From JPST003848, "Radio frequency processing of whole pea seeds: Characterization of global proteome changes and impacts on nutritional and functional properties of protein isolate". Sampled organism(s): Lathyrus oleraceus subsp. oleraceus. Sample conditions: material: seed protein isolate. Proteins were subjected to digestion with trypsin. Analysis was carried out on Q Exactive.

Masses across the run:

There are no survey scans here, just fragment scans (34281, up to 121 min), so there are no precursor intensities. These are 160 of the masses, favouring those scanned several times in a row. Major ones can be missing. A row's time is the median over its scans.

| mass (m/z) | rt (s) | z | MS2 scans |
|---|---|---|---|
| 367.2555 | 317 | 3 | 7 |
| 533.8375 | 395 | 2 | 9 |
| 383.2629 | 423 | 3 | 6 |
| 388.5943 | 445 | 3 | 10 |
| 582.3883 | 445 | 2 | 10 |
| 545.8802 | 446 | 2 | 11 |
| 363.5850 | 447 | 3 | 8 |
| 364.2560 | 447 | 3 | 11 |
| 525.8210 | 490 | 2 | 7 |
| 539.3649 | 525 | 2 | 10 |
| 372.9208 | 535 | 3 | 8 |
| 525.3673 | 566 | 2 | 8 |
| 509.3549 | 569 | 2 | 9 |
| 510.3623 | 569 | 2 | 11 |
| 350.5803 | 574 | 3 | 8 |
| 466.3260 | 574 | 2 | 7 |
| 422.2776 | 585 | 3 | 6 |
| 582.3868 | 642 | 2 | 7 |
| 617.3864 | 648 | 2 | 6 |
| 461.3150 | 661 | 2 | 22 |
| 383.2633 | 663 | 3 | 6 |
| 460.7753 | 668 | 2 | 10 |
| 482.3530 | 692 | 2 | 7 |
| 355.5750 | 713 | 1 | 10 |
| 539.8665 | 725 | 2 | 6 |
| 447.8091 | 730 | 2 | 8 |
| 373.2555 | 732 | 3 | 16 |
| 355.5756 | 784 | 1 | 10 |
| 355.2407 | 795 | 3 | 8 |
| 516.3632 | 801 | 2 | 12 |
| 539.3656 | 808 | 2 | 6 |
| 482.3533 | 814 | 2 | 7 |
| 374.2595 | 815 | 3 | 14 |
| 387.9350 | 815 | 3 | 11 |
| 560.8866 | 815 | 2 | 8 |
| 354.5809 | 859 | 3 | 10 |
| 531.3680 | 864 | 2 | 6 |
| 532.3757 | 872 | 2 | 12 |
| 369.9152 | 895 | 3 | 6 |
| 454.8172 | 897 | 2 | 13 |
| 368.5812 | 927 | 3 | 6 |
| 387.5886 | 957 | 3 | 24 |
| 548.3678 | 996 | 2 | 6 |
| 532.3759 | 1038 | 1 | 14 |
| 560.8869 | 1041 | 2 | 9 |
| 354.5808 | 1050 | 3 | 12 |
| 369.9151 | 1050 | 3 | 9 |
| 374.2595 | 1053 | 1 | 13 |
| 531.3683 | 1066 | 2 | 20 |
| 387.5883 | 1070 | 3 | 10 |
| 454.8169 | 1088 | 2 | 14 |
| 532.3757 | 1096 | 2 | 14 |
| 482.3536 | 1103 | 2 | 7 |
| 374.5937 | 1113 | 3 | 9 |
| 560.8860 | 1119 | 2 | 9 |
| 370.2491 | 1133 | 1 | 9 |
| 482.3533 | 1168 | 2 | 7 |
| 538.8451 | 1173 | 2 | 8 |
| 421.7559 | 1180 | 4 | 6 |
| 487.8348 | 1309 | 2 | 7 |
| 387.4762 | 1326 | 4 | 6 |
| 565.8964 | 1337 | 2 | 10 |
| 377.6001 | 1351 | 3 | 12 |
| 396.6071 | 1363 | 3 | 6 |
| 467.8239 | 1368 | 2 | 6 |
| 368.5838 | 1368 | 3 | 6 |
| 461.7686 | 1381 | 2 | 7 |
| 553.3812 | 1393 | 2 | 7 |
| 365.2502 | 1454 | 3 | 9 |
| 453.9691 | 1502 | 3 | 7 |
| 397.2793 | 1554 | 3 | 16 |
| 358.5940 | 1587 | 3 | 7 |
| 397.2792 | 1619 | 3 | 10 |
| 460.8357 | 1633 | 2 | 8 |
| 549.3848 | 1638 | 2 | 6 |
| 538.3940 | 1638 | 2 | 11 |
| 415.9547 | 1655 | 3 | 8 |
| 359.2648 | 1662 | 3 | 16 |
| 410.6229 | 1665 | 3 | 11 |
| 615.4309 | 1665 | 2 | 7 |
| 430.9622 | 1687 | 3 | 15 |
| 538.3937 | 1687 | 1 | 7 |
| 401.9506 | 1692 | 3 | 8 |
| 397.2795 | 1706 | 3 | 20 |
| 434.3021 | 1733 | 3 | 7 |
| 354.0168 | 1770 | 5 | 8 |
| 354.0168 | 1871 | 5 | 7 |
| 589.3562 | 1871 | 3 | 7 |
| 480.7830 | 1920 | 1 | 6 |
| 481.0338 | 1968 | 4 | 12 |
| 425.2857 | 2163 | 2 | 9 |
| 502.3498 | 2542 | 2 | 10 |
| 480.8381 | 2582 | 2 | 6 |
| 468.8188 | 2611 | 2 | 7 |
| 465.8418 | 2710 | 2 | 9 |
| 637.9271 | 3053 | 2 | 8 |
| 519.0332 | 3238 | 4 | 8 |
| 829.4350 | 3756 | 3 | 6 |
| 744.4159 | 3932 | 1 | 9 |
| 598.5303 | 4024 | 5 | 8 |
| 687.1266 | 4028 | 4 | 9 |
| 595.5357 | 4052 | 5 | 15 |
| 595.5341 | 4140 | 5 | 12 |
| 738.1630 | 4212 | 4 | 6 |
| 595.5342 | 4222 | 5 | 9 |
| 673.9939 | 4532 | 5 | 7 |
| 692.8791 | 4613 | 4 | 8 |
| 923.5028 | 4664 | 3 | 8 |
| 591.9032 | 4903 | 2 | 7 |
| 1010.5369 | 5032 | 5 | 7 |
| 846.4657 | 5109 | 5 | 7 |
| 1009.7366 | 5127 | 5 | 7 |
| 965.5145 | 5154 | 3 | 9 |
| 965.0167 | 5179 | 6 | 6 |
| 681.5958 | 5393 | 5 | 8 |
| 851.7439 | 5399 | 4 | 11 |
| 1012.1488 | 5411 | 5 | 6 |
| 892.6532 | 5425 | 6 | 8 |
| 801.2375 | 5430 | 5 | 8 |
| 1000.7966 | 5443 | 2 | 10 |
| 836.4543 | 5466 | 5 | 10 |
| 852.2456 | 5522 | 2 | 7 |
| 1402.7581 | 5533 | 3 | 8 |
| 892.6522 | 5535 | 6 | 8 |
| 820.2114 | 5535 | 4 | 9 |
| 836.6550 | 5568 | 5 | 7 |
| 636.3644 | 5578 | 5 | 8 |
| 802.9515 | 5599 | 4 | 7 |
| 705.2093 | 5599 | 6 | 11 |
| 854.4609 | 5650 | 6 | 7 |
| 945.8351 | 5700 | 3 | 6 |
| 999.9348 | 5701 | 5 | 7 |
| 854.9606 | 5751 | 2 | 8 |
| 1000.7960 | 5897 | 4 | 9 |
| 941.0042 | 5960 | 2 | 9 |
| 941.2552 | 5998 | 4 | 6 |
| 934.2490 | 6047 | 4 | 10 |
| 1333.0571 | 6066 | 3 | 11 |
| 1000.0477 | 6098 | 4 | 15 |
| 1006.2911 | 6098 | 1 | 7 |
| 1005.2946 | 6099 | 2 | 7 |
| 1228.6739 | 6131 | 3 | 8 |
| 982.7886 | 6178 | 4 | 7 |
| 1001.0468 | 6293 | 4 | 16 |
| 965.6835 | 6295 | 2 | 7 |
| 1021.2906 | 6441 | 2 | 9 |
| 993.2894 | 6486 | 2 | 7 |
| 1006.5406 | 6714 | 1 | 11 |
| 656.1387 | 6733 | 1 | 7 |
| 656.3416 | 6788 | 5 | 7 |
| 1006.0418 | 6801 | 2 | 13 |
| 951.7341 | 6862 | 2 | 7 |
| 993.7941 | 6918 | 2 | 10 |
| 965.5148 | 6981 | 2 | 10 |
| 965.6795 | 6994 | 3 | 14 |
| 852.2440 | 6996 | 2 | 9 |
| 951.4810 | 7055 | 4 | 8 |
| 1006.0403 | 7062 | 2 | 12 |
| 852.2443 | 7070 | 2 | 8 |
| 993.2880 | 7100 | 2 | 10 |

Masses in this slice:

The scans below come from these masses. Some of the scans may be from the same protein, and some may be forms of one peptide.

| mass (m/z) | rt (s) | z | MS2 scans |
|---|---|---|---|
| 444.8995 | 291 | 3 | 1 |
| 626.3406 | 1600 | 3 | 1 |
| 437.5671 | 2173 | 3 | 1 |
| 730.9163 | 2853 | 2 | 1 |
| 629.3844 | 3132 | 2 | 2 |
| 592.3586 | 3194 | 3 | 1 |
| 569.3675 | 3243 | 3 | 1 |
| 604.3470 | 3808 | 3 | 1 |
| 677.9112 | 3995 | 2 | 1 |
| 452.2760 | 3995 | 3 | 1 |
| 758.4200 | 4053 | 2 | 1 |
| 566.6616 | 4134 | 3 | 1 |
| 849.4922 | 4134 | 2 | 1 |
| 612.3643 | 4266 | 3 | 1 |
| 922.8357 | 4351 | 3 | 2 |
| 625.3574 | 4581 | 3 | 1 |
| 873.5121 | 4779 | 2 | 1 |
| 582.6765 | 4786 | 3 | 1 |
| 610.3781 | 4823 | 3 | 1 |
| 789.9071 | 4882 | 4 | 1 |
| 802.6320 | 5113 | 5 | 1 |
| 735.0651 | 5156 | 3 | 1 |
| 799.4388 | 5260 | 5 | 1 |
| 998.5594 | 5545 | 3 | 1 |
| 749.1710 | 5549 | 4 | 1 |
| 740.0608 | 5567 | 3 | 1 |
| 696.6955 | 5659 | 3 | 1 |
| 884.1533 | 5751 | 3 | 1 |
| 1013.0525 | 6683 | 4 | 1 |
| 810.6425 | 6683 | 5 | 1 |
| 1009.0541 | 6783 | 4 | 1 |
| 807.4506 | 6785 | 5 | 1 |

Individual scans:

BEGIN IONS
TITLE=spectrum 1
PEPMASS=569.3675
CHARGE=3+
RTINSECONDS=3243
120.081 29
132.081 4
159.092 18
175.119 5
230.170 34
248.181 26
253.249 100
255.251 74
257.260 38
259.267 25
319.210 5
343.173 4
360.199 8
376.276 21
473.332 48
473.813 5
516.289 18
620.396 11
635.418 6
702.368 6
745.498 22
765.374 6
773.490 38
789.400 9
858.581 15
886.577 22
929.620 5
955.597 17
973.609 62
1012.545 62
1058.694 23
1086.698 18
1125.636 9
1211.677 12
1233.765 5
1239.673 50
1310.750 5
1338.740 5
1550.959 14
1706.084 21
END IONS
Fragment ions: 376.276 [y1 +K(+229.16)] | 473.332 [y2 +P] | 620.396 [y3 +F] | 773.490 [b3 +(+229.16)-K(+229.16)GE] | 886.577 [b4 +L] | 973.609 [b5 +S] | 1086.698 [b6 +I] | 1233.765 [b7 +F] | 955.597 [b5-H2O] | 745.498 [a3] | 858.581 [a4] | 1058.694 [a6] | 1706.084 [precursor] | 120.081 [immonium F] | 230.170 [tag ion]
Ranked matches:
- (+229.16)-K(+229.16)GELSIFPK(+229.16), probability 99%
From: Lysine--tRNA ligase (KIW84_014071, A0A9D5GYN3)

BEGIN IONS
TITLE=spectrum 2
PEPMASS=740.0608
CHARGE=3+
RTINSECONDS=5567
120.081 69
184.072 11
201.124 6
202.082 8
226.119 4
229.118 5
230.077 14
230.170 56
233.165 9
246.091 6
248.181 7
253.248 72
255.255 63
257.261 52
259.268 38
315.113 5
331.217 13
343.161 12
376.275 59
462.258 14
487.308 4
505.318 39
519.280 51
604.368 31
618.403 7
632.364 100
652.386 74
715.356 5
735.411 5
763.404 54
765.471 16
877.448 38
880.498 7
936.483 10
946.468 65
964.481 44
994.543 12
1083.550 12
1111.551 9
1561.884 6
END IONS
Fragment ions: 376.275 [y1 +K(+229.16)] | 505.318 [y2 +E] | 652.386 [y3 +F] | 765.471 [y4 +I] | 880.498 [y5 +D] | 994.543 [y6 +N] | 331.217 [b1 +(+229.16)-T] | 462.258 [b2 +M] | 519.280 [b3 +G] | 632.364 [b4 +I] | 763.404 [b5 +M] | 877.448 [b6 +N] | 964.481 [b7 +S] | 1111.551 [b8 +F] | 487.308 [y2-H2O] | 946.468 [b7-H2O] | 604.368 [a4] | 735.411 [a5] | 936.483 [a7] | 1083.550 [a8] | 184.072 [NS-H2O internal] | 201.124 [DI-CO internal] | 202.082 [NS internal] | 229.118 [DI internal] | 230.077 [ND internal] | 246.091 [MN internal] | 343.161 [IND internal] | 120.081 [immonium F] | 230.170 [tag ion]
Ranked matches:
- (+229.16)-TMGIMNSFINDIFEK(+229.16), probability 99%
From: Histone H2B.3, variant 3 (KIW84_064704, A0A9D4WDF0)

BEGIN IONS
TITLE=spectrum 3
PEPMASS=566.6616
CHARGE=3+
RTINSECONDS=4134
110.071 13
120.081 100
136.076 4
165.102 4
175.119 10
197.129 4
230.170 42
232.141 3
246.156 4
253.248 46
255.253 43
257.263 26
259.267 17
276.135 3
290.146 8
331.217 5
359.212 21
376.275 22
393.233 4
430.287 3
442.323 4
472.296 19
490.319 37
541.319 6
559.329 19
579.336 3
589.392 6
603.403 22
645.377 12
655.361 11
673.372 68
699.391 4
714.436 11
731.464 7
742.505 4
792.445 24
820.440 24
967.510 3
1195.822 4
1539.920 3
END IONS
Fragment ions: 376.275 [y1 +K(+229.16)] | 490.319 [y2 +N] | 603.403 [y3 +I] | 731.464 [y4 +Q] | 359.212 [b1 +(+229.16)-E] | 472.296 [b2 +L] | 559.329 [b3 +S] | 673.372 [b4 +N] | 820.440 [b5 +F] | 967.510 [b6 +F] | 714.436 [y4-NH3] | 541.319 [b3-H2O] | 655.361 [b4-H2O] | 331.217 [a1] | 645.377 [a4] | 792.445 [a5] | 276.135 [FQ internal] | 120.081 [immonium F] | 230.170 [tag ion]
Ranked matches:
- (+229.16)-ELSNFFQINK(+229.16), probability 99%
From: Peptidase M16C associated domain-containing protein (KIW84_046508, A0A9D4XR61)

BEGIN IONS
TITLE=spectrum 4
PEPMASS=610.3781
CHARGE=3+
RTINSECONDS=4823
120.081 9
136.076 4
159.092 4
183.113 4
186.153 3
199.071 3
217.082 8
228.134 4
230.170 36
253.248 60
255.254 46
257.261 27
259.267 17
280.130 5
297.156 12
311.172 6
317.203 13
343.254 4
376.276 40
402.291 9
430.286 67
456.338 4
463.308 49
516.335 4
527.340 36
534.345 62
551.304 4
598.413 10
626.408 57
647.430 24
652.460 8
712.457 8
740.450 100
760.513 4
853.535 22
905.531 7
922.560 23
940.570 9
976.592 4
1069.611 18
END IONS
Fragment ions: 376.276 [y1 +K(+229.16)] | 463.308 [y2 +S] | 534.345 [y3 +A] | 647.430 [y4 +I] | 760.513 [y5 +L] | 976.592 [y7 +SE] | 317.203 [b1 +(+229.16)-S] | 430.286 [b2 +L] | 527.340 [b3 +P] | 626.408 [b4 +V] | 740.450 [b5 +N] | 853.535 [b6 +L] | 940.570 [b7 +S] | 1069.611 [b8 +E] | 516.335 [y3-H2O] | 922.560 [b7-H2O] | 402.291 [a2] | 598.413 [a4] | 712.457 [a5] | 199.071 [SE-H2O internal] | 217.082 [SE internal] | 228.134 [NL internal] | 311.172 [PVN internal] | 230.170 [tag ion]
Ranked matches:
- (+229.16)-SLPVNLSELIASK(+229.16), probability 99%
From: Cytochrome P450 (KIW84_041938, A0A9D4X9Y2)

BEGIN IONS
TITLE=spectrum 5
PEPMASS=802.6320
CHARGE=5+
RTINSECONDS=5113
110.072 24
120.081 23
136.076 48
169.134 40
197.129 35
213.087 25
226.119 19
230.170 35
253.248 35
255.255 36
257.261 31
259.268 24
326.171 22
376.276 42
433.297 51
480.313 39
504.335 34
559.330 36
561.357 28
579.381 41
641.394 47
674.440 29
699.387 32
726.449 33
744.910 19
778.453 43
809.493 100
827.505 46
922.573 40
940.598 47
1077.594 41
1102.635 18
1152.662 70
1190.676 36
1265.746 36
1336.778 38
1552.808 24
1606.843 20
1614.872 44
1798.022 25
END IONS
Fragment ions: 376.276 [y1 +K(+229.16)] | 504.335 [y2 +Q] | 641.394 [y3 +H] | 778.453 [y4 +H] | 1552.808 [y11] | 480.313 [b2 +(+229.16)-LH] | 579.381 [b3 +V] | 726.449 [b4 +F] | 827.505 [b5 +T] | 1152.662 [b8 +LPD] | 1265.746 [b9 +L] | 1336.778 [b10 +A] | 1614.872 [b12 +YD] | 1102.635 [y7-CH4SO] | 1798.022 [y14-CH4SO] | 809.493 [b5-H2O] | 922.573 [b6-H2O] | 169.134 [PV-CO internal] | 197.129 [PV internal] | 213.087 [PD internal] | 326.171 [LPD internal] | 110.072 [immonium H] | 120.081 [immonium F] | 136.076 [immonium Y] | 230.170 [tag ion]
Ranked matches:
- (+229.16)-LHVFTLPDLAYDYGALEPVISGEIM(+15.99)QIHHQK(+229.16), probability 90%
From: Superoxide dismutase [Mn], mitochondrial (SODA, P27084)

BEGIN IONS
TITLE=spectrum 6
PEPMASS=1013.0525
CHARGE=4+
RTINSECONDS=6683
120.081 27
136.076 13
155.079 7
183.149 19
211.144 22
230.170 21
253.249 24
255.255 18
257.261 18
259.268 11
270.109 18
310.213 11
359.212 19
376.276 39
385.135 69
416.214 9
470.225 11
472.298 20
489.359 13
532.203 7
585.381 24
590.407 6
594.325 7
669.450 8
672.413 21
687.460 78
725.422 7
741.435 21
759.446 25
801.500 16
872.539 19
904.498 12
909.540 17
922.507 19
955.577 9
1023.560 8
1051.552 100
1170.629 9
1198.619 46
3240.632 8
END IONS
Fragment ions: 376.276 [y1 +K(+229.16)] | 489.359 [y2 +L] | 590.407 [y3 +T] | 687.460 [y4 +P] | 801.500 [y5 +N] | 872.539 [y6 +A] | 359.212 [b1 +(+229.16)-E] | 472.298 [b2 +L] | 585.381 [b3 +L] | 672.413 [b4 +S] | 759.446 [b5 +S] | 922.507 [b6 +Y] | 1051.552 [b7 +E] | 1198.619 [b8 +F] | 669.450 [y4-H2O] | 955.577 [y7-CH4SO] | 741.435 [b5-H2O] | 904.498 [b6-H2O] | 1023.560 [a7] | 1170.629 [a8] | 183.149 [IP-CO internal] | 211.144 [IP internal] | 270.109 [PGD internal] | 310.213 [PIV internal] | 385.135 [PGDD internal] | 120.081 [immonium F] | 136.076 [immonium Y] | 230.170 [tag ion]
Ranked matches:
- (+229.16)-ELLSSYEFPGDDIPIVSGSALLALEALM(+15.99)ANPTLK(+229.16), probability 90%
From: Elongation factor Tu (KIW84_053455, A0A9D4WT90)

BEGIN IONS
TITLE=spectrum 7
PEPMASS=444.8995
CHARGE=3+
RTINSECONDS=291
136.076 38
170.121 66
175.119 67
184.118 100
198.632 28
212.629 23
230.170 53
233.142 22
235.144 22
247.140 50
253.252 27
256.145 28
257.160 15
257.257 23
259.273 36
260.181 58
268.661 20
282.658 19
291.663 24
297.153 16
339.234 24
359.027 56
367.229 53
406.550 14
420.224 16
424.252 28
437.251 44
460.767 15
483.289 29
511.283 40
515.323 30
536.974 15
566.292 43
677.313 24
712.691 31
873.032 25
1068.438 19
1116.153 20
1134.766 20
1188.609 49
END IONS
Fragment ions: 175.119 [y1 +R] | 437.251 [y3 +YV] | 566.292 [y4 +E] | 367.229 [b1 +(+229.16)-H] | 184.118 [b1^2] | 424.252 [b2 +G] | 212.629 [b2^2] | 511.283 [b3 +S] | 256.145 [b3^2] | 291.663 [b4^2 +A] | 257.160 [y2-NH3] | 420.224 [y3-NH3] | 247.140 [b3-H2O^2] | 282.658 [b4-H2O^2] | 339.234 [a1] | 483.289 [a3] | 136.076 [immonium Y] | 230.170 [tag ion]
Ranked matches:
- (+229.16)-HGSAGQEYVR, probability 99%
From: Dehydrin 2 (Dhn2, O04117)

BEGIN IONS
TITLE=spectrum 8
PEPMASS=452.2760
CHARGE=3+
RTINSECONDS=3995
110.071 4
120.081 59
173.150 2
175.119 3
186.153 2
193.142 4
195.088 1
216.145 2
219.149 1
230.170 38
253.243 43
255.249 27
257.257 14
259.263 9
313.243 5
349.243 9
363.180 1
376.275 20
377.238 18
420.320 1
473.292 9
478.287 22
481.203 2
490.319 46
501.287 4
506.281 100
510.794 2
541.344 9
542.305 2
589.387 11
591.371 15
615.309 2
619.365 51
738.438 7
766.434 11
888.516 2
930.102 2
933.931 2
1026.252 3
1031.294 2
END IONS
Fragment ions: 376.275 [y1 +K(+229.16)] | 490.319 [y2 +N] | 589.387 [y3 +V] | 377.238 [b1 +(+229.16)-F] | 506.281 [b2 +E] | 619.365 [b3 +L] | 766.434 [b4 +F] | 473.292 [y2-NH3] | 349.243 [a1] | 478.287 [a2] | 591.371 [a3] | 738.438 [a4] | 120.081 [immonium F] | 230.170 [tag ion]
Ranked matches:
- (+229.16)-FELFVNK(+229.16), probability 99%
From: Lysine--tRNA ligase (KIW84_014071, A0A9D5GYN3)

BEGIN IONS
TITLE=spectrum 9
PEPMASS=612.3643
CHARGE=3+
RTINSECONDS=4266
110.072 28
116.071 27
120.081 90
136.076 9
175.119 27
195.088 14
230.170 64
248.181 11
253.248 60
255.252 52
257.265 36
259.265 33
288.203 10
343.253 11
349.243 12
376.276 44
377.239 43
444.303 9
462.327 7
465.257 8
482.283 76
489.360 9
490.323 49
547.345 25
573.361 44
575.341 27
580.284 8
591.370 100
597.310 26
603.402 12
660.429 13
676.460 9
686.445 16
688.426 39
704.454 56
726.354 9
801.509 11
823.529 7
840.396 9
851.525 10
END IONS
Fragment ions: 376.276 [y1 +K(+229.16)] | 489.360 [y2 +I] | 603.402 [y3 +N] | 343.253 [b1 +(+229.16)-L] | 444.303 [b2 +T] | 575.341 [b3 +M] | 688.426 [b4 +L] | 801.509 [b5 +L] | 547.345 [a3] | 660.429 [a4] | 230.170 [tag ion]
Ranked matches:
- (+229.16)-LTMLLTDSQNIK(+229.16), probability 99%
From: Lysine--tRNA ligase (KIW84_014071, A0A9D5GYN3)

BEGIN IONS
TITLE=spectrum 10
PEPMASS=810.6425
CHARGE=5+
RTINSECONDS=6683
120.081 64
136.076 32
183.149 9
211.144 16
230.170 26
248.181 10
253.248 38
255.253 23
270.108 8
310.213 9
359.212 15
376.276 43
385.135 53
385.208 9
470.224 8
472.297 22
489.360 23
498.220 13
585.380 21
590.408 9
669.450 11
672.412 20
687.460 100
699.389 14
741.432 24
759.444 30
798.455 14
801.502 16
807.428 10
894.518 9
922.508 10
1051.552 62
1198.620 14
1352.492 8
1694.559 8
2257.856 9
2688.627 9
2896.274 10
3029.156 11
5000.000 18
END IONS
Same neutral mass as scan 6, in a different charge state and at about the same time. Recurring here: scan 6's b6, b7, b8, y1, y2, y3, y4 and y5.
Fragment ions: 376.276 [y1 +K(+229.16)] | 489.360 [y2 +L] | 590.408 [y3 +T] | 687.460 [y4 +P] | 801.502 [y5 +N] | 359.212 [b1 +(+229.16)-E] | 472.297 [b2 +L] | 585.380 [b3 +L] | 672.412 [b4 +S] | 759.444 [b5 +S] | 922.508 [b6 +Y] | 1051.552 [b7 +E] | 1198.620 [b8 +F] | 669.450 [y4-H2O] | 741.432 [b5-H2O] | 894.518 [a6] | 183.149 [IP-CO internal] | 211.144 [IP internal] | 270.108 [PGD internal] | 310.213 [PIV internal] | 385.135 [PGDD internal] | 385.208 [ALEA internal] | 498.220 [PGDDI internal] | 120.081 [immonium F] | 136.076 [immonium Y] | 230.170 [tag ion]
Ranked matches:
- (+229.16)-ELLSSYEFPGDDIPIVSGSALLALEALM(+15.99)ANPTLK(+229.16), probability 90%
From: Elongation factor Tu (KIW84_053455, A0A9D4WT90)

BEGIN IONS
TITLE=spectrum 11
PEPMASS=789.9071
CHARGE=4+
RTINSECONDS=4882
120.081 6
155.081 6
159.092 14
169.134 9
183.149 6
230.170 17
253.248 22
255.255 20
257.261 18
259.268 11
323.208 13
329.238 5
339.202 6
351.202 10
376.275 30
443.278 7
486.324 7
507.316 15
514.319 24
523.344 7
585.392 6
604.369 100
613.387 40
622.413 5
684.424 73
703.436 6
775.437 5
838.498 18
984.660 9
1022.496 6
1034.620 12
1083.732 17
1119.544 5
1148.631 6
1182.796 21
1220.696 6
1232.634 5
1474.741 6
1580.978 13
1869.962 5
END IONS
Fragment ions: 376.275 [y1 +K[+229.1629]] | 1148.631 [y5] | 775.437 [b5] | 120.081 [immonium F] | 230.170 [tag ion]
Ranked matches:
- [+229.1629]-LPMFGC[+45.9877]VDSSQVINEIHEC[+45.9877]K[+229.1629]K[+229.1629], probability 60%
From: Ribulose bisphosphate carboxylase small subunit (KIW84_040443, A0A9D4X7I8), if the peptide is right

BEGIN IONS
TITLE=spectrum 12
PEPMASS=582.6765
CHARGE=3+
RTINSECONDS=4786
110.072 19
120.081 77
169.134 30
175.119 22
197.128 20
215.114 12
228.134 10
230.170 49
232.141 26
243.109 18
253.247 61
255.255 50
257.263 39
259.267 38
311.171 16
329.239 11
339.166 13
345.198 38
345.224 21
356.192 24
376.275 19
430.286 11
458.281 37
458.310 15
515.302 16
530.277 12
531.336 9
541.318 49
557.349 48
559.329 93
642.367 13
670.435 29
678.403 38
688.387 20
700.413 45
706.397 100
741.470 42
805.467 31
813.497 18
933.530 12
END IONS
Fragment ions: 175.119 [y1 +R] | 232.141 [y2 +G] | 345.224 [y3 +I] | 458.310 [y4 +L] | 700.413 [y6 +NQ] | 813.497 [y7 +L] | 345.198 [b1 +(+229.16)-D] | 458.281 [b2 +L] | 559.329 [b3 +T] | 706.397 [b4 +F] | 805.467 [b5 +V] | 933.530 [b6 +Q] | 215.114 [y2-NH3] | 541.318 [b3-H2O] | 688.387 [b4-H2O] | 430.286 [a2] | 531.336 [a3] | 678.403 [a4] | 228.134 [VQ internal] | 243.109 [NQ internal] | 356.192 [QLN internal] | 120.081 [immonium F] | 230.170 [tag ion]
Ranked matches:
- (+229.16)-DLTFVQLNQLIGR, probability 99%
From: Peptidase M16C associated domain-containing protein (KIW84_046508, A0A9D4XR61)

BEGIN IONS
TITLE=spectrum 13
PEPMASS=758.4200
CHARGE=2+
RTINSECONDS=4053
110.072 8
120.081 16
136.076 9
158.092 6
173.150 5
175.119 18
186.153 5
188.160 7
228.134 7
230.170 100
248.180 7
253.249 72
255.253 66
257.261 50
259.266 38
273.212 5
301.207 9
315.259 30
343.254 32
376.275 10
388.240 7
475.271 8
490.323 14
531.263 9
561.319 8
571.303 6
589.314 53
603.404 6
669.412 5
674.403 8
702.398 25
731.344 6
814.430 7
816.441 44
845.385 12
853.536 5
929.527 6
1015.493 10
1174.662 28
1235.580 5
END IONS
Fragment ions: 376.275 [y1 +K[+229.1629]] | 343.254 [b1 +[+229.1629]-L] | 490.323 [b2 +F] | 603.404 [b3 +I] | 315.259 [a1] | 120.081 [immonium F] | 230.170 [tag ion]
Ranked matches:
- [+229.1629]-LFITTEC[+45.9877]GK[+229.1629], probability 90%
From: Homogentisate 1,2-dioxygenase (KIW84_044122, A0A9D4XK84)

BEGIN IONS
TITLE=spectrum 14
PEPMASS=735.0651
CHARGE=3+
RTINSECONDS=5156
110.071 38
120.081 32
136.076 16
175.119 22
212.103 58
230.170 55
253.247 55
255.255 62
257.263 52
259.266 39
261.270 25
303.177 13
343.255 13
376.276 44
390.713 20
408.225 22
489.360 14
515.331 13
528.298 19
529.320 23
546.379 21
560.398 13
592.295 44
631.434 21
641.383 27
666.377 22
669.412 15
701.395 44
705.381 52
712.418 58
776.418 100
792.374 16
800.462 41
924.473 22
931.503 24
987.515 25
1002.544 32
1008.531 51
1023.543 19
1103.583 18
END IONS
Fragment ions: 175.119 [y1 +R] | 303.177 [y3 +GA] | 515.331 [y5 +LV] | 701.395 [y7 +GE] | 800.462 [y8 +V] | 931.503 [y9 +M] | 1002.544 [y10 +A] | 1103.583 [y11 +T] | 592.295 [b3 +(+229.16)-M(+15.99)NT] | 705.381 [b4 +I] | 776.418 [b5 +A] | 987.515 [b7 +PN] | 528.298 [b3-CH4SO] | 641.383 [b4-CH4SO] | 712.418 [b5-CH4SO] | 230.170 [tag ion]
Ranked matches:
- (+229.16)-M(+15.99)NTIAPNLTAMVGELVGAR, probability 99%
From: Nucleolar protein 5-1 (KIW84_025342, A0A9D5B8V1)

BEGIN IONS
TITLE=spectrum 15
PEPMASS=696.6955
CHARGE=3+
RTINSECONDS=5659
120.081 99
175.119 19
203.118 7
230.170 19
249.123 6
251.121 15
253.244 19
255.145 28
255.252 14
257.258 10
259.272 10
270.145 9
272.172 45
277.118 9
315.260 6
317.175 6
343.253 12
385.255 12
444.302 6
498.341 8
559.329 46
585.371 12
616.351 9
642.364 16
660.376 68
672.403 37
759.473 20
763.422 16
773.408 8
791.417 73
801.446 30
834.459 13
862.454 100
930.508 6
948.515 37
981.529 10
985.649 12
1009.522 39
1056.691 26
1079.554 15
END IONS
Fragment ions: 175.119 [y1 +R] | 272.172 [y2 +P] | 385.255 [y3 +I] | 498.341 [y4 +L] | 585.371 [y5 +S] | 672.403 [y6 +S] | 801.446 [y7 +E] | 948.515 [y8 +F] | 1079.554 [y9 +M] | 343.253 [b1 +(+229.16)-I] | 444.302 [b2 +T] | 559.329 [b3 +D] | 660.376 [b4 +T] | 791.417 [b5 +M] | 862.454 [b6 +A] | 1009.522 [b7 +F] | 255.145 [y2-NH3] | 930.508 [y8-H2O] | 642.364 [b4-H2O] | 773.408 [b5-H2O] | 315.260 [a1] | 763.422 [a5] | 834.459 [a6] | 981.529 [a7] | 249.123 [FE-CO internal] | 277.118 [FE internal] | 120.081 [immonium F] | 230.170 [tag ion]
Ranked matches:
- (+229.16)-ITDTMAFMFESSLIPR, probability 99%
From: Homogentisate 1,2-dioxygenase (KIW84_044122, A0A9D4XK84)

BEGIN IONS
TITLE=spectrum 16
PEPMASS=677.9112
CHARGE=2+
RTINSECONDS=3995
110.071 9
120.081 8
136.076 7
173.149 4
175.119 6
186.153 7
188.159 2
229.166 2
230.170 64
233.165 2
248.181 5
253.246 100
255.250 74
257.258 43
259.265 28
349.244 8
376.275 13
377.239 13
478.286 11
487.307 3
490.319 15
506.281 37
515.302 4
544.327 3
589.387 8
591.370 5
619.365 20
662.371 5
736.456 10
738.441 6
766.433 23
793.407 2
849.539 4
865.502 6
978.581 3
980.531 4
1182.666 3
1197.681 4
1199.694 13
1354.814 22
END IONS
The same neutral mass as scan 8, at another charge and at about the same time. Shared peaks include that scan's b1, b2, b3, b4, y1, y2 and y3.
Fragment ions: 376.275 [y1 +K(+229.16)] | 490.319 [y2 +N] | 589.387 [y3 +V] | 736.456 [y4 +F] | 849.539 [y5 +L] | 978.581 [y6 +E] | 377.239 [b1 +(+229.16)-F] | 506.281 [b2 +E] | 619.365 [b3 +L] | 766.433 [b4 +F] | 865.502 [b5 +V] | 349.244 [a1] | 478.286 [a2] | 591.370 [a3] | 738.441 [a4] | 1354.814 [precursor] | 120.081 [immonium F] | 230.170 [tag ion]
Ranked matches:
- (+229.16)-FELFVNK(+229.16), probability 99%
From: Lysine--tRNA ligase (KIW84_014071, A0A9D5GYN3)

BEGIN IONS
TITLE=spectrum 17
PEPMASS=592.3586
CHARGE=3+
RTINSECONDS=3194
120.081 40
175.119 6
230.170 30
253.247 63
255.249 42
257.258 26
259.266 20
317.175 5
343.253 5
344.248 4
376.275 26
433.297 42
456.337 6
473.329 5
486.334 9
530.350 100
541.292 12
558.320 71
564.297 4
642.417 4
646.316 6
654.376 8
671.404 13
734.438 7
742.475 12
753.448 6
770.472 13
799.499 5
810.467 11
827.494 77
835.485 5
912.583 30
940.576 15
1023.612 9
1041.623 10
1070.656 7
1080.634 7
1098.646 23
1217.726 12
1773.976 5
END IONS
Fragment ions: 376.275 [y1 +K(+229.16)] | 433.297 [y2 +G] | 530.350 [y3 +P] | 734.438 [y5 +GF] | 835.485 [y6 +T] | 558.320 [b3 +(+229.16)-RGD] | 671.404 [b4 +I] | 770.472 [b5 +V] | 827.494 [b6 +G] | 940.576 [b7 +I] | 1041.623 [b8 +T] | 1098.646 [b9 +G] | 541.292 [b3-NH3] | 654.376 [b4-NH3] | 753.448 [b5-NH3] | 810.467 [b6-NH3] | 1023.612 [b8-H2O] | 1080.634 [b9-H2O] | 742.475 [a5] | 799.499 [a6] | 912.583 [a7] | 1070.656 [a9] | 120.081 [immonium F] | 230.170 [tag ion]
Ranked matches:
- (+229.16)-RGDIVGITGFPGK(+229.16), probability 99%
From: Lysine--tRNA ligase (KIW84_014071, A0A9D5GYN3)

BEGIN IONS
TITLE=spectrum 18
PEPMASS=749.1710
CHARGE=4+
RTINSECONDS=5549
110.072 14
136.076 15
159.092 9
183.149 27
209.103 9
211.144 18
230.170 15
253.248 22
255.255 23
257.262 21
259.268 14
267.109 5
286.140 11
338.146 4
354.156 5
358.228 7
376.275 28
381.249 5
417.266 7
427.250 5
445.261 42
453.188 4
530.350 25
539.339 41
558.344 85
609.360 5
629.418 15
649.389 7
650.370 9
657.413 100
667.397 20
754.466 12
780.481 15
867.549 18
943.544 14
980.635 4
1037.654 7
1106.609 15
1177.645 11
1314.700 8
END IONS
Fragment ions: 376.275 [y1 +K(+229.16)] | 539.339 [y2 +Y] | 667.397 [y3 +Q] | 780.481 [y4 +L] | 943.544 [y5 +Y] | 1106.609 [y6 +Y] | 1177.645 [y7 +A] | 1314.700 [y8 +H] | 358.228 [b2 +(+229.16)-GA] | 445.261 [b3 +S] | 558.344 [b4 +L] | 657.413 [b5 +V] | 754.466 [b6 +P] | 867.549 [b7 +L] | 980.635 [b8 +L] | 1037.654 [b9 +G] | 649.389 [y3-H2O] | 650.370 [y3-NH3] | 427.250 [b3-H2O] | 417.266 [a3] | 530.350 [a4] | 629.418 [a5] | 183.149 [PL-CO internal] | 209.103 [HA internal] | 211.144 [PL internal] | 267.109 [EH internal] | 286.140 [GID internal] | 338.146 [EHA internal] | 381.249 [PLLG internal] | 453.188 [WEH internal] | 609.360 [PLLGID internal] | 110.072 [immonium H] | 136.076 [immonium Y] | 159.092 [immonium W] | 230.170 [tag ion]
Ranked matches:
- (+229.16)-GASLVPLLGIDVWEHAYYLQYK(+229.16), probability 99%
From: Superoxide dismutase [Mn], mitochondrial (SODA, P27084)

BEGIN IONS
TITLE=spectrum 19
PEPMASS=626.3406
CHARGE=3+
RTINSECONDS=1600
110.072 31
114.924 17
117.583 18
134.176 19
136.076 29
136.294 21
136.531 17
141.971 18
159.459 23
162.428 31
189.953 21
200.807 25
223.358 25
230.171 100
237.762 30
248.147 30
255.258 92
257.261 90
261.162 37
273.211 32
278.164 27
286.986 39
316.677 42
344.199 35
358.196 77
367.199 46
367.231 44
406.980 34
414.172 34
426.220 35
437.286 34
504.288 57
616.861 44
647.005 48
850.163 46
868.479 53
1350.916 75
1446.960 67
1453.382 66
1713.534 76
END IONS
Fragment ions: 868.479 [y5] | 367.231 [b1 +(+229.16)-H] | 504.288 [b2 +H] | 316.677 [b3^2 +Q] | 367.199 [b4^2 +T] | 426.220 [y5-NH3^2] | 358.196 [b4-H2O^2] | 110.072 [immonium H] | 136.076 [immonium Y] | 230.171 [tag ion]
Ranked matches:
- (+229.16)-HHQTYITNYNK(+229.16), probability 98%
From: Superoxide dismutase [Mn], mitochondrial (SODA, P27084)

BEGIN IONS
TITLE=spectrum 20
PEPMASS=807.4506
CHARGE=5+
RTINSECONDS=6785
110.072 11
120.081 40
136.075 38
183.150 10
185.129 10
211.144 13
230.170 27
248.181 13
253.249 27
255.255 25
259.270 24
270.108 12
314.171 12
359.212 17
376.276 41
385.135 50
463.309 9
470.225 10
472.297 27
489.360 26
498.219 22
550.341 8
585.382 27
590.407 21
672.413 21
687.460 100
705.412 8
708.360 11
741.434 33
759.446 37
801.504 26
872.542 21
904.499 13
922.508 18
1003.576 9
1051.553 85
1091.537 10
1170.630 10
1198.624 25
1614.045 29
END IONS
Relative to scan 10, this peptide measures about 15.96 Da lighter. Recurring here: scan 10's b6, b7, b8, y1, y2, y3, y4 and y5.
Fragment ions: 376.276 [y1 +K(+229.16)] | 489.360 [y2 +L] | 590.407 [y3 +T] | 687.460 [y4 +P] | 801.504 [y5 +N] | 872.542 [y6 +A] | 1003.576 [y7 +M] | 359.212 [b1 +(+229.16)-E] | 472.297 [b2 +L] | 585.382 [b3 +L] | 672.413 [b4 +S] | 759.446 [b5 +S] | 922.508 [b6 +Y] | 1051.553 [b7 +E] | 1198.624 [b8 +F] | 741.434 [b5-H2O] | 904.499 [b6-H2O] | 1170.630 [a8] | 183.150 [IP-CO internal] | 185.129 [AL internal] | 211.144 [IP internal] | 270.108 [PGD internal] | 314.171 [ALE internal] | 385.135 [PGDD internal] | 498.219 [PGDDI internal] | 120.081 [immonium F] | 136.075 [immonium Y] | 230.170 [tag ion]
Ranked matches:
- (+229.16)-ELLSSYEFPGDDIPIVSGSALLALEALMANPTLK(+229.16), probability 90%
From: Elongation factor Tu (KIW84_053455, A0A9D4WT90)

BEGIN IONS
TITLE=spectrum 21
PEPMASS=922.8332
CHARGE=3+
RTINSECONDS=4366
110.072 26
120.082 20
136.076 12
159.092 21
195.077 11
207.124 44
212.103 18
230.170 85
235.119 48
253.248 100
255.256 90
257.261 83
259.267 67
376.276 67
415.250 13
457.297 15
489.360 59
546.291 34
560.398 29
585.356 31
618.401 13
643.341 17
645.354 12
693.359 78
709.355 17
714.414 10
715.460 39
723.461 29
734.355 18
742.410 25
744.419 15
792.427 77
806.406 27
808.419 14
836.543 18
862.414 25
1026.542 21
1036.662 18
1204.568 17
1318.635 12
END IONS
Fragment ions: -
Ranked matches: no confident match
Seems to contain ions of: (+229.16)-NAM(+15.99)FVPHYNLNANSIIYALK(+229.16)/3 at m/z 923.18, with 376.276 [y1] | 415.250 [b2] | 489.360 [y2] | 560.398 [y3] | 709.355 [b4] | 723.461 [y4] | 808.419 [b5] | 836.543 [y5] | 1036.662 [y7]

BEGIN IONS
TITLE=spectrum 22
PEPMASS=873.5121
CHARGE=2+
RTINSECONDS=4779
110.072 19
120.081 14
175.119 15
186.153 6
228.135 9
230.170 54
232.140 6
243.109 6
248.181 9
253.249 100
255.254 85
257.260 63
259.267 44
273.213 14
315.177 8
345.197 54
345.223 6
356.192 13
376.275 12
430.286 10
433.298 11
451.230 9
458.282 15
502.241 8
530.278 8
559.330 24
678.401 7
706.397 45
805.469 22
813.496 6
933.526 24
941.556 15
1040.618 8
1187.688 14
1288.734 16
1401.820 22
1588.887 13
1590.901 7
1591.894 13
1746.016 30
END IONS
The same neutral mass as scan 12, at another charge and at about the same time. Recurring here: scan 12's b3, b4, b5, b6, y1, y2, y3 and y7.
Fragment ions: 175.119 [y1 +R] | 232.140 [y2 +G] | 345.223 [y3 +I] | 813.496 [y7] | 941.556 [y8 +Q] | 1040.618 [y9 +V] | 1187.688 [y10 +F] | 345.197 [b1 +(+229.16)-D] | 458.282 [b2 +L] | 559.330 [b3 +T] | 706.397 [b4 +F] | 805.469 [b5 +V] | 933.526 [b6 +Q] | 430.286 [a2] | 678.401 [a4] | 1746.016 [precursor] | 356.192 [QLN internal] | 120.081 [immonium F] | 230.170 [tag ion]
Ranked matches:
- (+229.16)-DLTFVQLNQLIGR, probability 99%
From: Peptidase M16C associated domain-containing protein (KIW84_046508, A0A9D4XR61)

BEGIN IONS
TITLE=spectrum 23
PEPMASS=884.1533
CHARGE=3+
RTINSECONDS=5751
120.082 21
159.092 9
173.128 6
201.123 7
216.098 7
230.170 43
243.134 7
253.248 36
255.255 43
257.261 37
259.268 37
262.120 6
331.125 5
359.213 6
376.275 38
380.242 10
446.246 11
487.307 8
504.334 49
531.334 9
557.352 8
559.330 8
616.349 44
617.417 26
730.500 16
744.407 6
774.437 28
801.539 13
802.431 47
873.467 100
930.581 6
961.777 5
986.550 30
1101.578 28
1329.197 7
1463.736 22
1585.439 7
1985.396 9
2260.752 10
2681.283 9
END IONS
Fragment ions: 376.275 [y1 +K(+229.16)] | 504.334 [y2 +Q] | 617.417 [y3 +I] | 730.500 [y4 +L] | 801.539 [y5 +A] | 930.581 [y6 +E] | 359.213 [b1 +(+229.16)-E] | 446.246 [b2 +S] | 559.330 [b3 +L] | 616.349 [b4 +G] | 802.431 [b5 +W] | 873.467 [b6 +A] | 986.550 [b7 +I] | 1101.578 [b8 +D] | 1463.736 [b11 +TNF] | 487.307 [y2-NH3] | 531.334 [a3] | 774.437 [a5] | 173.128 [SL-CO internal] | 201.123 [SL internal] | 216.098 [TN internal] | 243.134 [LE internal] | 262.120 [NF internal] | 331.125 [DTN internal] | 120.082 [immonium F] | 159.092 [immonium W] | 230.170 [tag ion]
Ranked matches:
- (+229.16)-ESLGWAIDTNFGSLEALIQK(+229.16), probability 99%
From: Superoxide dismutase [Mn], mitochondrial (SODA, P27084)

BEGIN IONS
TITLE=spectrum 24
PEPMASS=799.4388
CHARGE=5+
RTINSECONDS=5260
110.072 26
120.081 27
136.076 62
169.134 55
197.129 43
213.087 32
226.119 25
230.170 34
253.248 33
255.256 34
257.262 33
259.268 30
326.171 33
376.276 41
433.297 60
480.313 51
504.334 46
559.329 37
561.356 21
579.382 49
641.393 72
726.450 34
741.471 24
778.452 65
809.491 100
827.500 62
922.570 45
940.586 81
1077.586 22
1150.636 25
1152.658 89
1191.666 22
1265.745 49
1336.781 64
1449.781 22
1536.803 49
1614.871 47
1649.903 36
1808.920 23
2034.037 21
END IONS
Against scan 5, this peptide measures about 15.97 Da lighter. Shared peaks include that scan's b8, b9, b10, b12, y1, y2, y3 and y4.
Fragment ions: 376.276 [y1 +K(+229.16)] | 504.334 [y2 +Q] | 641.393 [y3 +H] | 778.452 [y4 +H] | 1150.636 [y7 +MQI] | 1449.781 [y10 +GEI] | 1536.803 [y11 +S] | 1649.903 [y12 +I] | 480.313 [b2 +(+229.16)-LH] | 579.382 [b3 +V] | 726.450 [b4 +F] | 827.500 [b5 +T] | 940.586 [b6 +L] | 1152.658 [b8 +PD] | 1265.745 [b9 +L] | 1336.781 [b10 +A] | 1614.871 [b12 +YD] | 809.491 [b5-H2O] | 922.570 [b6-H2O] | 169.134 [PV-CO internal] | 197.129 [PV internal] | 213.087 [PD internal] | 326.171 [LPD internal] | 110.072 [immonium H] | 120.081 [immonium F] | 136.076 [immonium Y] | 230.170 [tag ion]
Ranked matches:
- (+229.16)-LHVFTLPDLAYDYGALEPVISGEIMQIHHQK(+229.16), probability 99%
From: Superoxide dismutase [Mn], mitochondrial (SODA, P27084)

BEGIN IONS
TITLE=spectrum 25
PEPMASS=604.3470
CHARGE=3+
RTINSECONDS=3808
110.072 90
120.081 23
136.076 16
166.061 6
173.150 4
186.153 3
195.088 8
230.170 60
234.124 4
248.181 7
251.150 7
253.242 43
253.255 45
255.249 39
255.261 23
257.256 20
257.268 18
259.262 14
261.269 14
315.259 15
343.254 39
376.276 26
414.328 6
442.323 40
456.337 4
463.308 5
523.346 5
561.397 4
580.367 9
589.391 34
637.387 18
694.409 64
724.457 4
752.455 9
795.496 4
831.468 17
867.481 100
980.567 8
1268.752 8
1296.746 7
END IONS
Fragment ions: 376.276 [y1 +K(+229.16)] | 523.346 [y2 +F] | 580.367 [y3 +G] | 637.387 [y4 +G] | 694.409 [y5 +G] | 831.468 [y6 +H] | 343.254 [b1 +(+229.16)-L] | 442.323 [b2 +V] | 589.391 [b3 +F] | 752.455 [b4 +Y] | 867.481 [b5 +D] | 980.567 [b6 +L] | 315.259 [a1] | 414.328 [a2] | 561.397 [a3] | 724.457 [a4] | 195.088 [HG internal] | 251.150 [LH internal] | 110.072 [immonium H] | 120.081 [immonium F] | 136.076 [immonium Y] | 230.170 [tag ion]
Ranked matches:
- (+229.16)-LVFYDLHGGGFK(+229.16), probability 99%
From: Lysine--tRNA ligase (KIW84_014071, A0A9D5GYN3)

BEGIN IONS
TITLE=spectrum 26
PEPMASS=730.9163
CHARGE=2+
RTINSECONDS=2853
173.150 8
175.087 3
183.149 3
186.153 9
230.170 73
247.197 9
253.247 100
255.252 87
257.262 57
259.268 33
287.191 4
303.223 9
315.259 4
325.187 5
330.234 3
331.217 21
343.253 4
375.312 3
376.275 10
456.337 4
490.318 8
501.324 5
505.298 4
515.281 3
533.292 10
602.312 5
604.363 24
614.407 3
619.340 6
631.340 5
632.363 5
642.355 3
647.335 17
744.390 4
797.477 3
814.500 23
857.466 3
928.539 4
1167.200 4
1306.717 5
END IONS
Fragment ions: 376.275 [y1 +K(+229.16)] | 490.318 [y2 +N] | 604.363 [y3 +N] | 814.500 [y5 +PI] | 928.539 [y6 +N] | 331.217 [b1 +(+229.16)-T] | 533.292 [b2 +W(+15.99)] | 647.335 [b3 +N] | 744.390 [b4 +P] | 857.466 [b5 +I] | 797.477 [y5-NH3] | 515.281 [b2-H2O] | 303.223 [a1] | 505.298 [a2] | 619.340 [a3] | 325.187 [NPI internal] | 230.170 [tag ion]
Ranked matches:
- (+229.16)-TW(+15.99)NPINNK(+229.16), probability 90%
From: Ribulose bisphosphate carboxylase small subunit (KIW84_040443, A0A9D4X7I8)

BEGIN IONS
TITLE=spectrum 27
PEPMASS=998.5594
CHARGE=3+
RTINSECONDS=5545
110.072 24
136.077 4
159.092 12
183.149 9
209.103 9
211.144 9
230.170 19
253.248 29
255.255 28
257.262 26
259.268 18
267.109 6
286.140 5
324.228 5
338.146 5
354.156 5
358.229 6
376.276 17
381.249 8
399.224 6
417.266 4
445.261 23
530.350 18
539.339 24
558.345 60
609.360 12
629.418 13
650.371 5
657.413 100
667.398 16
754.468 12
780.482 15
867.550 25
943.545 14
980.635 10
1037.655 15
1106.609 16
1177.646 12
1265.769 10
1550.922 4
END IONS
The same neutral mass as scan 18, at another charge and at about the same time. The peaks in common include that scan's b9, y1, y2, y3, y4, y5, y6 and y7.
Fragment ions: 376.276 [y1 +K(+229.16)] | 539.339 [y2 +Y] | 667.398 [y3 +Q] | 780.482 [y4 +L] | 943.545 [y5 +Y] | 1106.609 [y6 +Y] | 1177.646 [y7 +A] | 358.229 [b2 +(+229.16)-GA] | 445.261 [b3 +S] | 558.345 [b4 +L] | 657.413 [b5 +V] | 754.468 [b6 +P] | 867.550 [b7 +L] | 980.635 [b8 +L] | 1037.655 [b9 +G] | 1265.769 [b11 +ID] | 1550.922 [b13 +VW] | 650.371 [y3-NH3] | 417.266 [a3] | 530.350 [a4] | 629.418 [a5] | 183.149 [PL-CO internal] | 209.103 [HA internal] | 211.144 [PL internal] | 267.109 [EH internal] | 286.140 [GID internal] | 324.228 [PLL internal] | 338.146 [EHA internal] | 381.249 [PLLG internal] | 399.224 [LGID internal] | 609.360 [PLLGID internal] | 110.072 [immonium H] | 136.077 [immonium Y] | 159.092 [immonium W] | 230.170 [tag ion]
Ranked matches:
- (+229.16)-GASLVPLLGIDVWEHAYYLQYK(+229.16), probability 99%
From: Superoxide dismutase [Mn], mitochondrial (SODA, P27084)

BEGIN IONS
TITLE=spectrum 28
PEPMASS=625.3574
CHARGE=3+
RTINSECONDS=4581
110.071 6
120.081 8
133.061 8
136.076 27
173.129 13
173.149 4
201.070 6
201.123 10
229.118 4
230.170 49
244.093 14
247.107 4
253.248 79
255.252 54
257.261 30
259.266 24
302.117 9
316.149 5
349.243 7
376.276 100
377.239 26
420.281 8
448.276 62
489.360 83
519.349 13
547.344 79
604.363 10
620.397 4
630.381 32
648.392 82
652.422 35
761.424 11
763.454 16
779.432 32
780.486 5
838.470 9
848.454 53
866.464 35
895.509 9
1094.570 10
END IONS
Fragment ions: 376.276 [y1 +K(+229.16)] | 489.360 [y2 +I] | 652.422 [y3 +Y] | 780.486 [y4 +Q] | 895.509 [y5 +D] | 377.239 [b1 +(+229.16)-F] | 448.276 [b2 +A] | 547.344 [b3 +V] | 648.392 [b4 +T] | 779.432 [b5 +M] | 866.464 [b6 +S] | 1094.570 [b8 +ID] | 763.454 [y4-NH3] | 630.381 [b4-H2O] | 761.424 [b5-H2O] | 848.454 [b6-H2O] | 349.243 [a1] | 420.281 [a2] | 519.349 [a3] | 620.397 [a4] | 838.470 [a6] | 173.129 [VT-CO internal] | 201.123 [VT internal] | 229.118 [ID internal] | 244.093 [DQ internal] | 316.149 [SID internal] | 120.081 [immonium F] | 136.076 [immonium Y] | 230.170 [tag ion]
Ranked matches:
- (+229.16)-FAVTMSIDQYIK(+229.16), probability 99%
From: Lysine--tRNA ligase (KIW84_014071, A0A9D5GYN3)

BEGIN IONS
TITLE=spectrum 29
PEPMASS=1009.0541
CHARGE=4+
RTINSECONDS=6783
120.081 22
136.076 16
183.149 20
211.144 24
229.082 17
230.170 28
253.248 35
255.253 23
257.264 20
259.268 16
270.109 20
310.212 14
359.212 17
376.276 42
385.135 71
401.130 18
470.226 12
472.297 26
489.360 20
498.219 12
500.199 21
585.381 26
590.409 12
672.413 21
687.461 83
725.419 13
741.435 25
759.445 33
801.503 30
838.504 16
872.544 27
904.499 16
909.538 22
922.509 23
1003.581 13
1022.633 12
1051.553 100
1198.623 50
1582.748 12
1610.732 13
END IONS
Same neutral mass as scan 20, in a different charge state and at about the same time. Recurring here: that scan's b8, y1, y2, y3, y4, y5, y6 and y7.
Fragment ions: 376.276 [y1 +K(+229.16)] | 489.360 [y2 +L] | 590.409 [y3 +T] | 687.461 [y4 +P] | 801.503 [y5 +N] | 872.544 [y6 +A] | 1003.581 [y7 +M] | 359.212 [b1 +(+229.16)-E] | 472.297 [b2 +L] | 585.381 [b3 +L] | 672.413 [b4 +S] | 759.445 [b5 +S] | 922.509 [b6 +Y] | 1051.553 [b7 +E] | 1198.623 [b8 +F] | 1582.748 [b12] | 741.435 [b5-H2O] | 904.499 [b6-H2O] | 183.149 [IP-CO internal] | 211.144 [IP internal] | 270.109 [PGD internal] | 310.212 [PIV internal] | 385.135 [PGDD internal] | 498.219 [PGDDI internal] | 120.081 [immonium F] | 136.076 [immonium Y] | 230.170 [tag ion]
Ranked matches:
- (+229.16)-ELLSSYEFPGDDIPIVSGSALLALEALMANPTLK(+229.16), probability 90%
From: Elongation factor Tu (KIW84_053455, A0A9D4WT90)

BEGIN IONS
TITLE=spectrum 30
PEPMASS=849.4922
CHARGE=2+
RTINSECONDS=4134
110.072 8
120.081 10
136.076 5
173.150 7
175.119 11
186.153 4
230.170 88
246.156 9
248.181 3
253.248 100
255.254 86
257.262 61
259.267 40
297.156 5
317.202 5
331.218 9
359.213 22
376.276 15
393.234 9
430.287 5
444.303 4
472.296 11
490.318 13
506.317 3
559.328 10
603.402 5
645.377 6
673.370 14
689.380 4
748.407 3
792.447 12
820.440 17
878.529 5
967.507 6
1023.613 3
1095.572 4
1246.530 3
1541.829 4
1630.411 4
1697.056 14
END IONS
Same neutral mass as scan 3, in a different charge state and at about the same time. Shared peaks include scan 3's b2, b3, b4, b5, b6, y1, y2 and y3.
Fragment ions: 376.276 [y1 +K(+229.16)] | 490.318 [y2 +N] | 603.402 [y3 +I] | 878.529 [y5 +FQ] | 359.213 [b1 +(+229.16)-E] | 472.296 [b2 +L] | 559.328 [b3 +S] | 673.370 [b4 +N] | 820.440 [b5 +F] | 967.507 [b6 +F] | 1095.572 [b7 +Q] | 331.218 [a1] | 444.303 [a2] | 645.377 [a4] | 792.447 [a5] | 120.081 [immonium F] | 230.170 [tag ion]
Ranked matches:
- (+229.16)-ELSNFFQINK(+229.16), probability 90%
From: Peptidase M16C associated domain-containing protein (KIW84_046508, A0A9D4XR61)

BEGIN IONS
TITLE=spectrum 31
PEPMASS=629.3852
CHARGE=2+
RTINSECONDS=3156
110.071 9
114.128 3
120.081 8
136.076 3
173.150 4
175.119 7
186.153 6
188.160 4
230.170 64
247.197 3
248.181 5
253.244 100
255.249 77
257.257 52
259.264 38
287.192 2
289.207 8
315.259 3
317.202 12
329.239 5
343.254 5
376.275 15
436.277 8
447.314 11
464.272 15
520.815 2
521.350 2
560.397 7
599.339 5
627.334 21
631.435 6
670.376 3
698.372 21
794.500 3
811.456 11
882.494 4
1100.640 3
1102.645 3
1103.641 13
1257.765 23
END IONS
Fragment ions: 376.275 [y1 +K(+229.16)] | 447.314 [y2 +A] | 560.397 [y3 +L] | 631.435 [y4 +A] | 794.500 [y5 +Y] | 317.202 [b1 +(+229.16)-S] | 464.272 [b2 +F] | 627.334 [b3 +Y] | 698.372 [b4 +A] | 811.456 [b5 +L] | 882.494 [b6 +A] | 289.207 [a1] | 436.277 [a2] | 599.339 [a3] | 670.376 [a4] | 1257.765 [precursor] | 120.081 [immonium F] | 136.076 [immonium Y] | 230.170 [tag ion]
Ranked matches:
- (+229.16)-SFYALAK(+229.16), probability 99%
From: Cytochrome P450 (KIW84_041938, A0A9D4X9Y2)

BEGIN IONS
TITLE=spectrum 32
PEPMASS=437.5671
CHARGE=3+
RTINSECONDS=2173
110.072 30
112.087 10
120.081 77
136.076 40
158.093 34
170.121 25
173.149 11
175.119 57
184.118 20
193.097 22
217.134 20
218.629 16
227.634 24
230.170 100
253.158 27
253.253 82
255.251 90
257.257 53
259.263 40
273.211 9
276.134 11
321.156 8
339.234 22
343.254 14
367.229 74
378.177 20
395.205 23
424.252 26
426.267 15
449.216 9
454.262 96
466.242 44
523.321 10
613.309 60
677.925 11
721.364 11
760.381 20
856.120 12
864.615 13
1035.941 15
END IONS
Fragment ions: 175.119 [y1 +R] | 395.205 [y3 +GY] | 466.242 [y4 +A] | 613.309 [y5 +F] | 760.381 [y6 +F] | 367.229 [b1 +(+229.16)-H] | 184.118 [b1^2] | 454.262 [b2 +S] | 227.634 [b2^2] | 158.093 [y1-NH3] | 321.156 [y2-NH3] | 378.177 [y3-NH3] | 449.216 [y4-NH3] | 218.629 [b2-H2O^2] | 339.234 [a1] | 426.267 [a2] | 523.321 [a3] | 276.134 [FAG internal] | 110.072 [immonium H] | 112.087 [immonium R-NH3] | 120.081 [immonium F] | 136.076 [immonium Y] | 230.170 [tag ion]
Ranked matches:
- (+229.16)-HSPFFAGYR, probability 99%
From: Elongation factor Tu (KIW84_053455, A0A9D4WT90)

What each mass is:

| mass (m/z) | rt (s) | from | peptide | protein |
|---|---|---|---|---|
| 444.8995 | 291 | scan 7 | (+229.16)-HGSAGQEYVR | Dhn2 |
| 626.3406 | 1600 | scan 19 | (+229.16)-HHQTYITNYNK(+229.16) | SODA |
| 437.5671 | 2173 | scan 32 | (+229.16)-HSPFFAGYR | Elongation factor Tu (A0A9D4WT90) |
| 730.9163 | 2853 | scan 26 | (+229.16)-TW(+15.99)NPINNK(+229.16) | Ribulose bisphosphate carboxylase small subunit (A0A9D4X7I8) |
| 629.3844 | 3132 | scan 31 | (+229.16)-SFYALAK(+229.16) | Cytochrome P450 (A0A9D4X9Y2) |
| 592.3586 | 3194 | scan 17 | (+229.16)-RGDIVGITGFPGK(+229.16) | Lysine--tRNA ligase (A0A9D5GYN3) |
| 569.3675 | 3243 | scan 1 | (+229.16)-K(+229.16)GELSIFPK(+229.16) | Lysine--tRNA ligase (A0A9D5GYN3) |
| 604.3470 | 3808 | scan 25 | (+229.16)-LVFYDLHGGGFK(+229.16) | Lysine--tRNA ligase (A0A9D5GYN3) |
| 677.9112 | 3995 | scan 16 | (+229.16)-FELFVNK(+229.16) | Lysine--tRNA ligase (A0A9D5GYN3) |
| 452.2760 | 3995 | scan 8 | (+229.16)-FELFVNK(+229.16) | Lysine--tRNA ligase (A0A9D5GYN3) |
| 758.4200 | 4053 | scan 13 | [+229.1629]-LFITTEC[+45.9877]GK[+229.1629] | Homogentisate 1,2-dioxygenase (A0A9D4XK84) |
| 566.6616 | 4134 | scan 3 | (+229.16)-ELSNFFQINK(+229.16) | Peptidase M16C associated domain-containing protein (A0A9D4XR61) |
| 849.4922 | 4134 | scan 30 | (+229.16)-ELSNFFQINK(+229.16) | Peptidase M16C associated domain-containing protein (A0A9D4XR61) |
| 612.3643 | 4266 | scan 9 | (+229.16)-LTMLLTDSQNIK(+229.16) | Lysine--tRNA ligase (A0A9D5GYN3) |
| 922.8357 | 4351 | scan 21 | unlabelled | - |
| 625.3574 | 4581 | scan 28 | (+229.16)-FAVTMSIDQYIK(+229.16) | Lysine--tRNA ligase (A0A9D5GYN3) |
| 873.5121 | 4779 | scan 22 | (+229.16)-DLTFVQLNQLIGR | Peptidase M16C associated domain-containing protein (A0A9D4XR61) |
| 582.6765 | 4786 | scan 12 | (+229.16)-DLTFVQLNQLIGR | Peptidase M16C associated domain-containing protein (A0A9D4XR61) |
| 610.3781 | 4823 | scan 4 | (+229.16)-SLPVNLSELIASK(+229.16) | Cytochrome P450 (A0A9D4X9Y2) |
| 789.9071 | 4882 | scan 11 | [+229.1629]-LPMFGC[+45.9877]VDSSQVINEIHEC[+45.9877]K[+229.1629]K[+229.1629] (uncertain) | Ribulose bisphosphate carboxylase small subunit (A0A9D4X7I8), if the peptide is right |
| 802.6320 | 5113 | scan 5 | (+229.16)-LHVFTLPDLAYDYGALEPVISGEIM(+15.99)QIHHQK(+229.16) | SODA |
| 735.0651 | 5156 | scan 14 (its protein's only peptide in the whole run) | (+229.16)-M(+15.99)NTIAPNLTAMVGELVGAR | Nucleolar protein 5-1 (A0A9D5B8V1) (rests on one peptide) |
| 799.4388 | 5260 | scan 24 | (+229.16)-LHVFTLPDLAYDYGALEPVISGEIMQIHHQK(+229.16) | SODA |
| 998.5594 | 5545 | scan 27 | (+229.16)-GASLVPLLGIDVWEHAYYLQYK(+229.16) | SODA |
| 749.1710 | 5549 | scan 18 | (+229.16)-GASLVPLLGIDVWEHAYYLQYK(+229.16) | SODA |
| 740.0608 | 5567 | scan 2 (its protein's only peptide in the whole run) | (+229.16)-TMGIMNSFINDIFEK(+229.16) | Histone H2B.3, variant 3 (A0A9D4WDF0) (rests on one peptide) |
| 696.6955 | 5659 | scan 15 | (+229.16)-ITDTMAFMFESSLIPR | Homogentisate 1,2-dioxygenase (A0A9D4XK84) |
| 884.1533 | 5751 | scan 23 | (+229.16)-ESLGWAIDTNFGSLEALIQK(+229.16) | SODA |
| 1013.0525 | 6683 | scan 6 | (+229.16)-ELLSSYEFPGDDIPIVSGSALLALEALM(+15.99)ANPTLK(+229.16) | Elongation factor Tu (A0A9D4WT90) |
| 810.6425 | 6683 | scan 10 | (+229.16)-ELLSSYEFPGDDIPIVSGSALLALEALM(+15.99)ANPTLK(+229.16) | Elongation factor Tu (A0A9D4WT90) |
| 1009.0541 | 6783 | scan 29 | (+229.16)-ELLSSYEFPGDDIPIVSGSALLALEALMANPTLK(+229.16) | Elongation factor Tu (A0A9D4WT90) |
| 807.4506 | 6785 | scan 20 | (+229.16)-ELLSSYEFPGDDIPIVSGSALLALEALMANPTLK(+229.16) | Elongation factor Tu (A0A9D4WT90) |

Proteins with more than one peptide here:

- Scans 1, 8, 9, 16, 17, 25 and 28: 6 peptides of Lysine--tRNA ligase (KIW84_014071, A0A9D5GYN3). These scans cover residues 92-103, 135-146, 172-184, 187-195, 504-510 and 572-583 of its 595 residues.
- Scans 3, 12, 22 and 30: 2 peptides of Peptidase M16C associated domain-containing protein (KIW84_046508, A0A9D4XR61). These scans cover residues 677-689 and 1054-1063 of its 1065 residues.
- Scans 4 and 31: 2 peptides of Cytochrome P450 (KIW84_041938, A0A9D4X9Y2). These scans cover residues 48-54 and 159-171 of its 491 residues.
- Scans 5, 18, 19, 23, 24 and 27: 4 peptides of Superoxide dismutase [Mn], mitochondrial (SODA, P27084). These scans cover residues 37-78, 132-151 and 184-205 of its 233 residues.
- Scans 6, 10, 20, 29 and 32: 2 peptides of Elongation factor Tu (KIW84_053455, A0A9D4WT90). These scans cover residues 235-268 and 409-417 of its 488 residues.
- Scans 13 and 15: 2 peptides of Homogentisate 1,2-dioxygenase (KIW84_044122, A0A9D4XK84). These scans cover residues 168-176 and 398-413 of its 442 residues.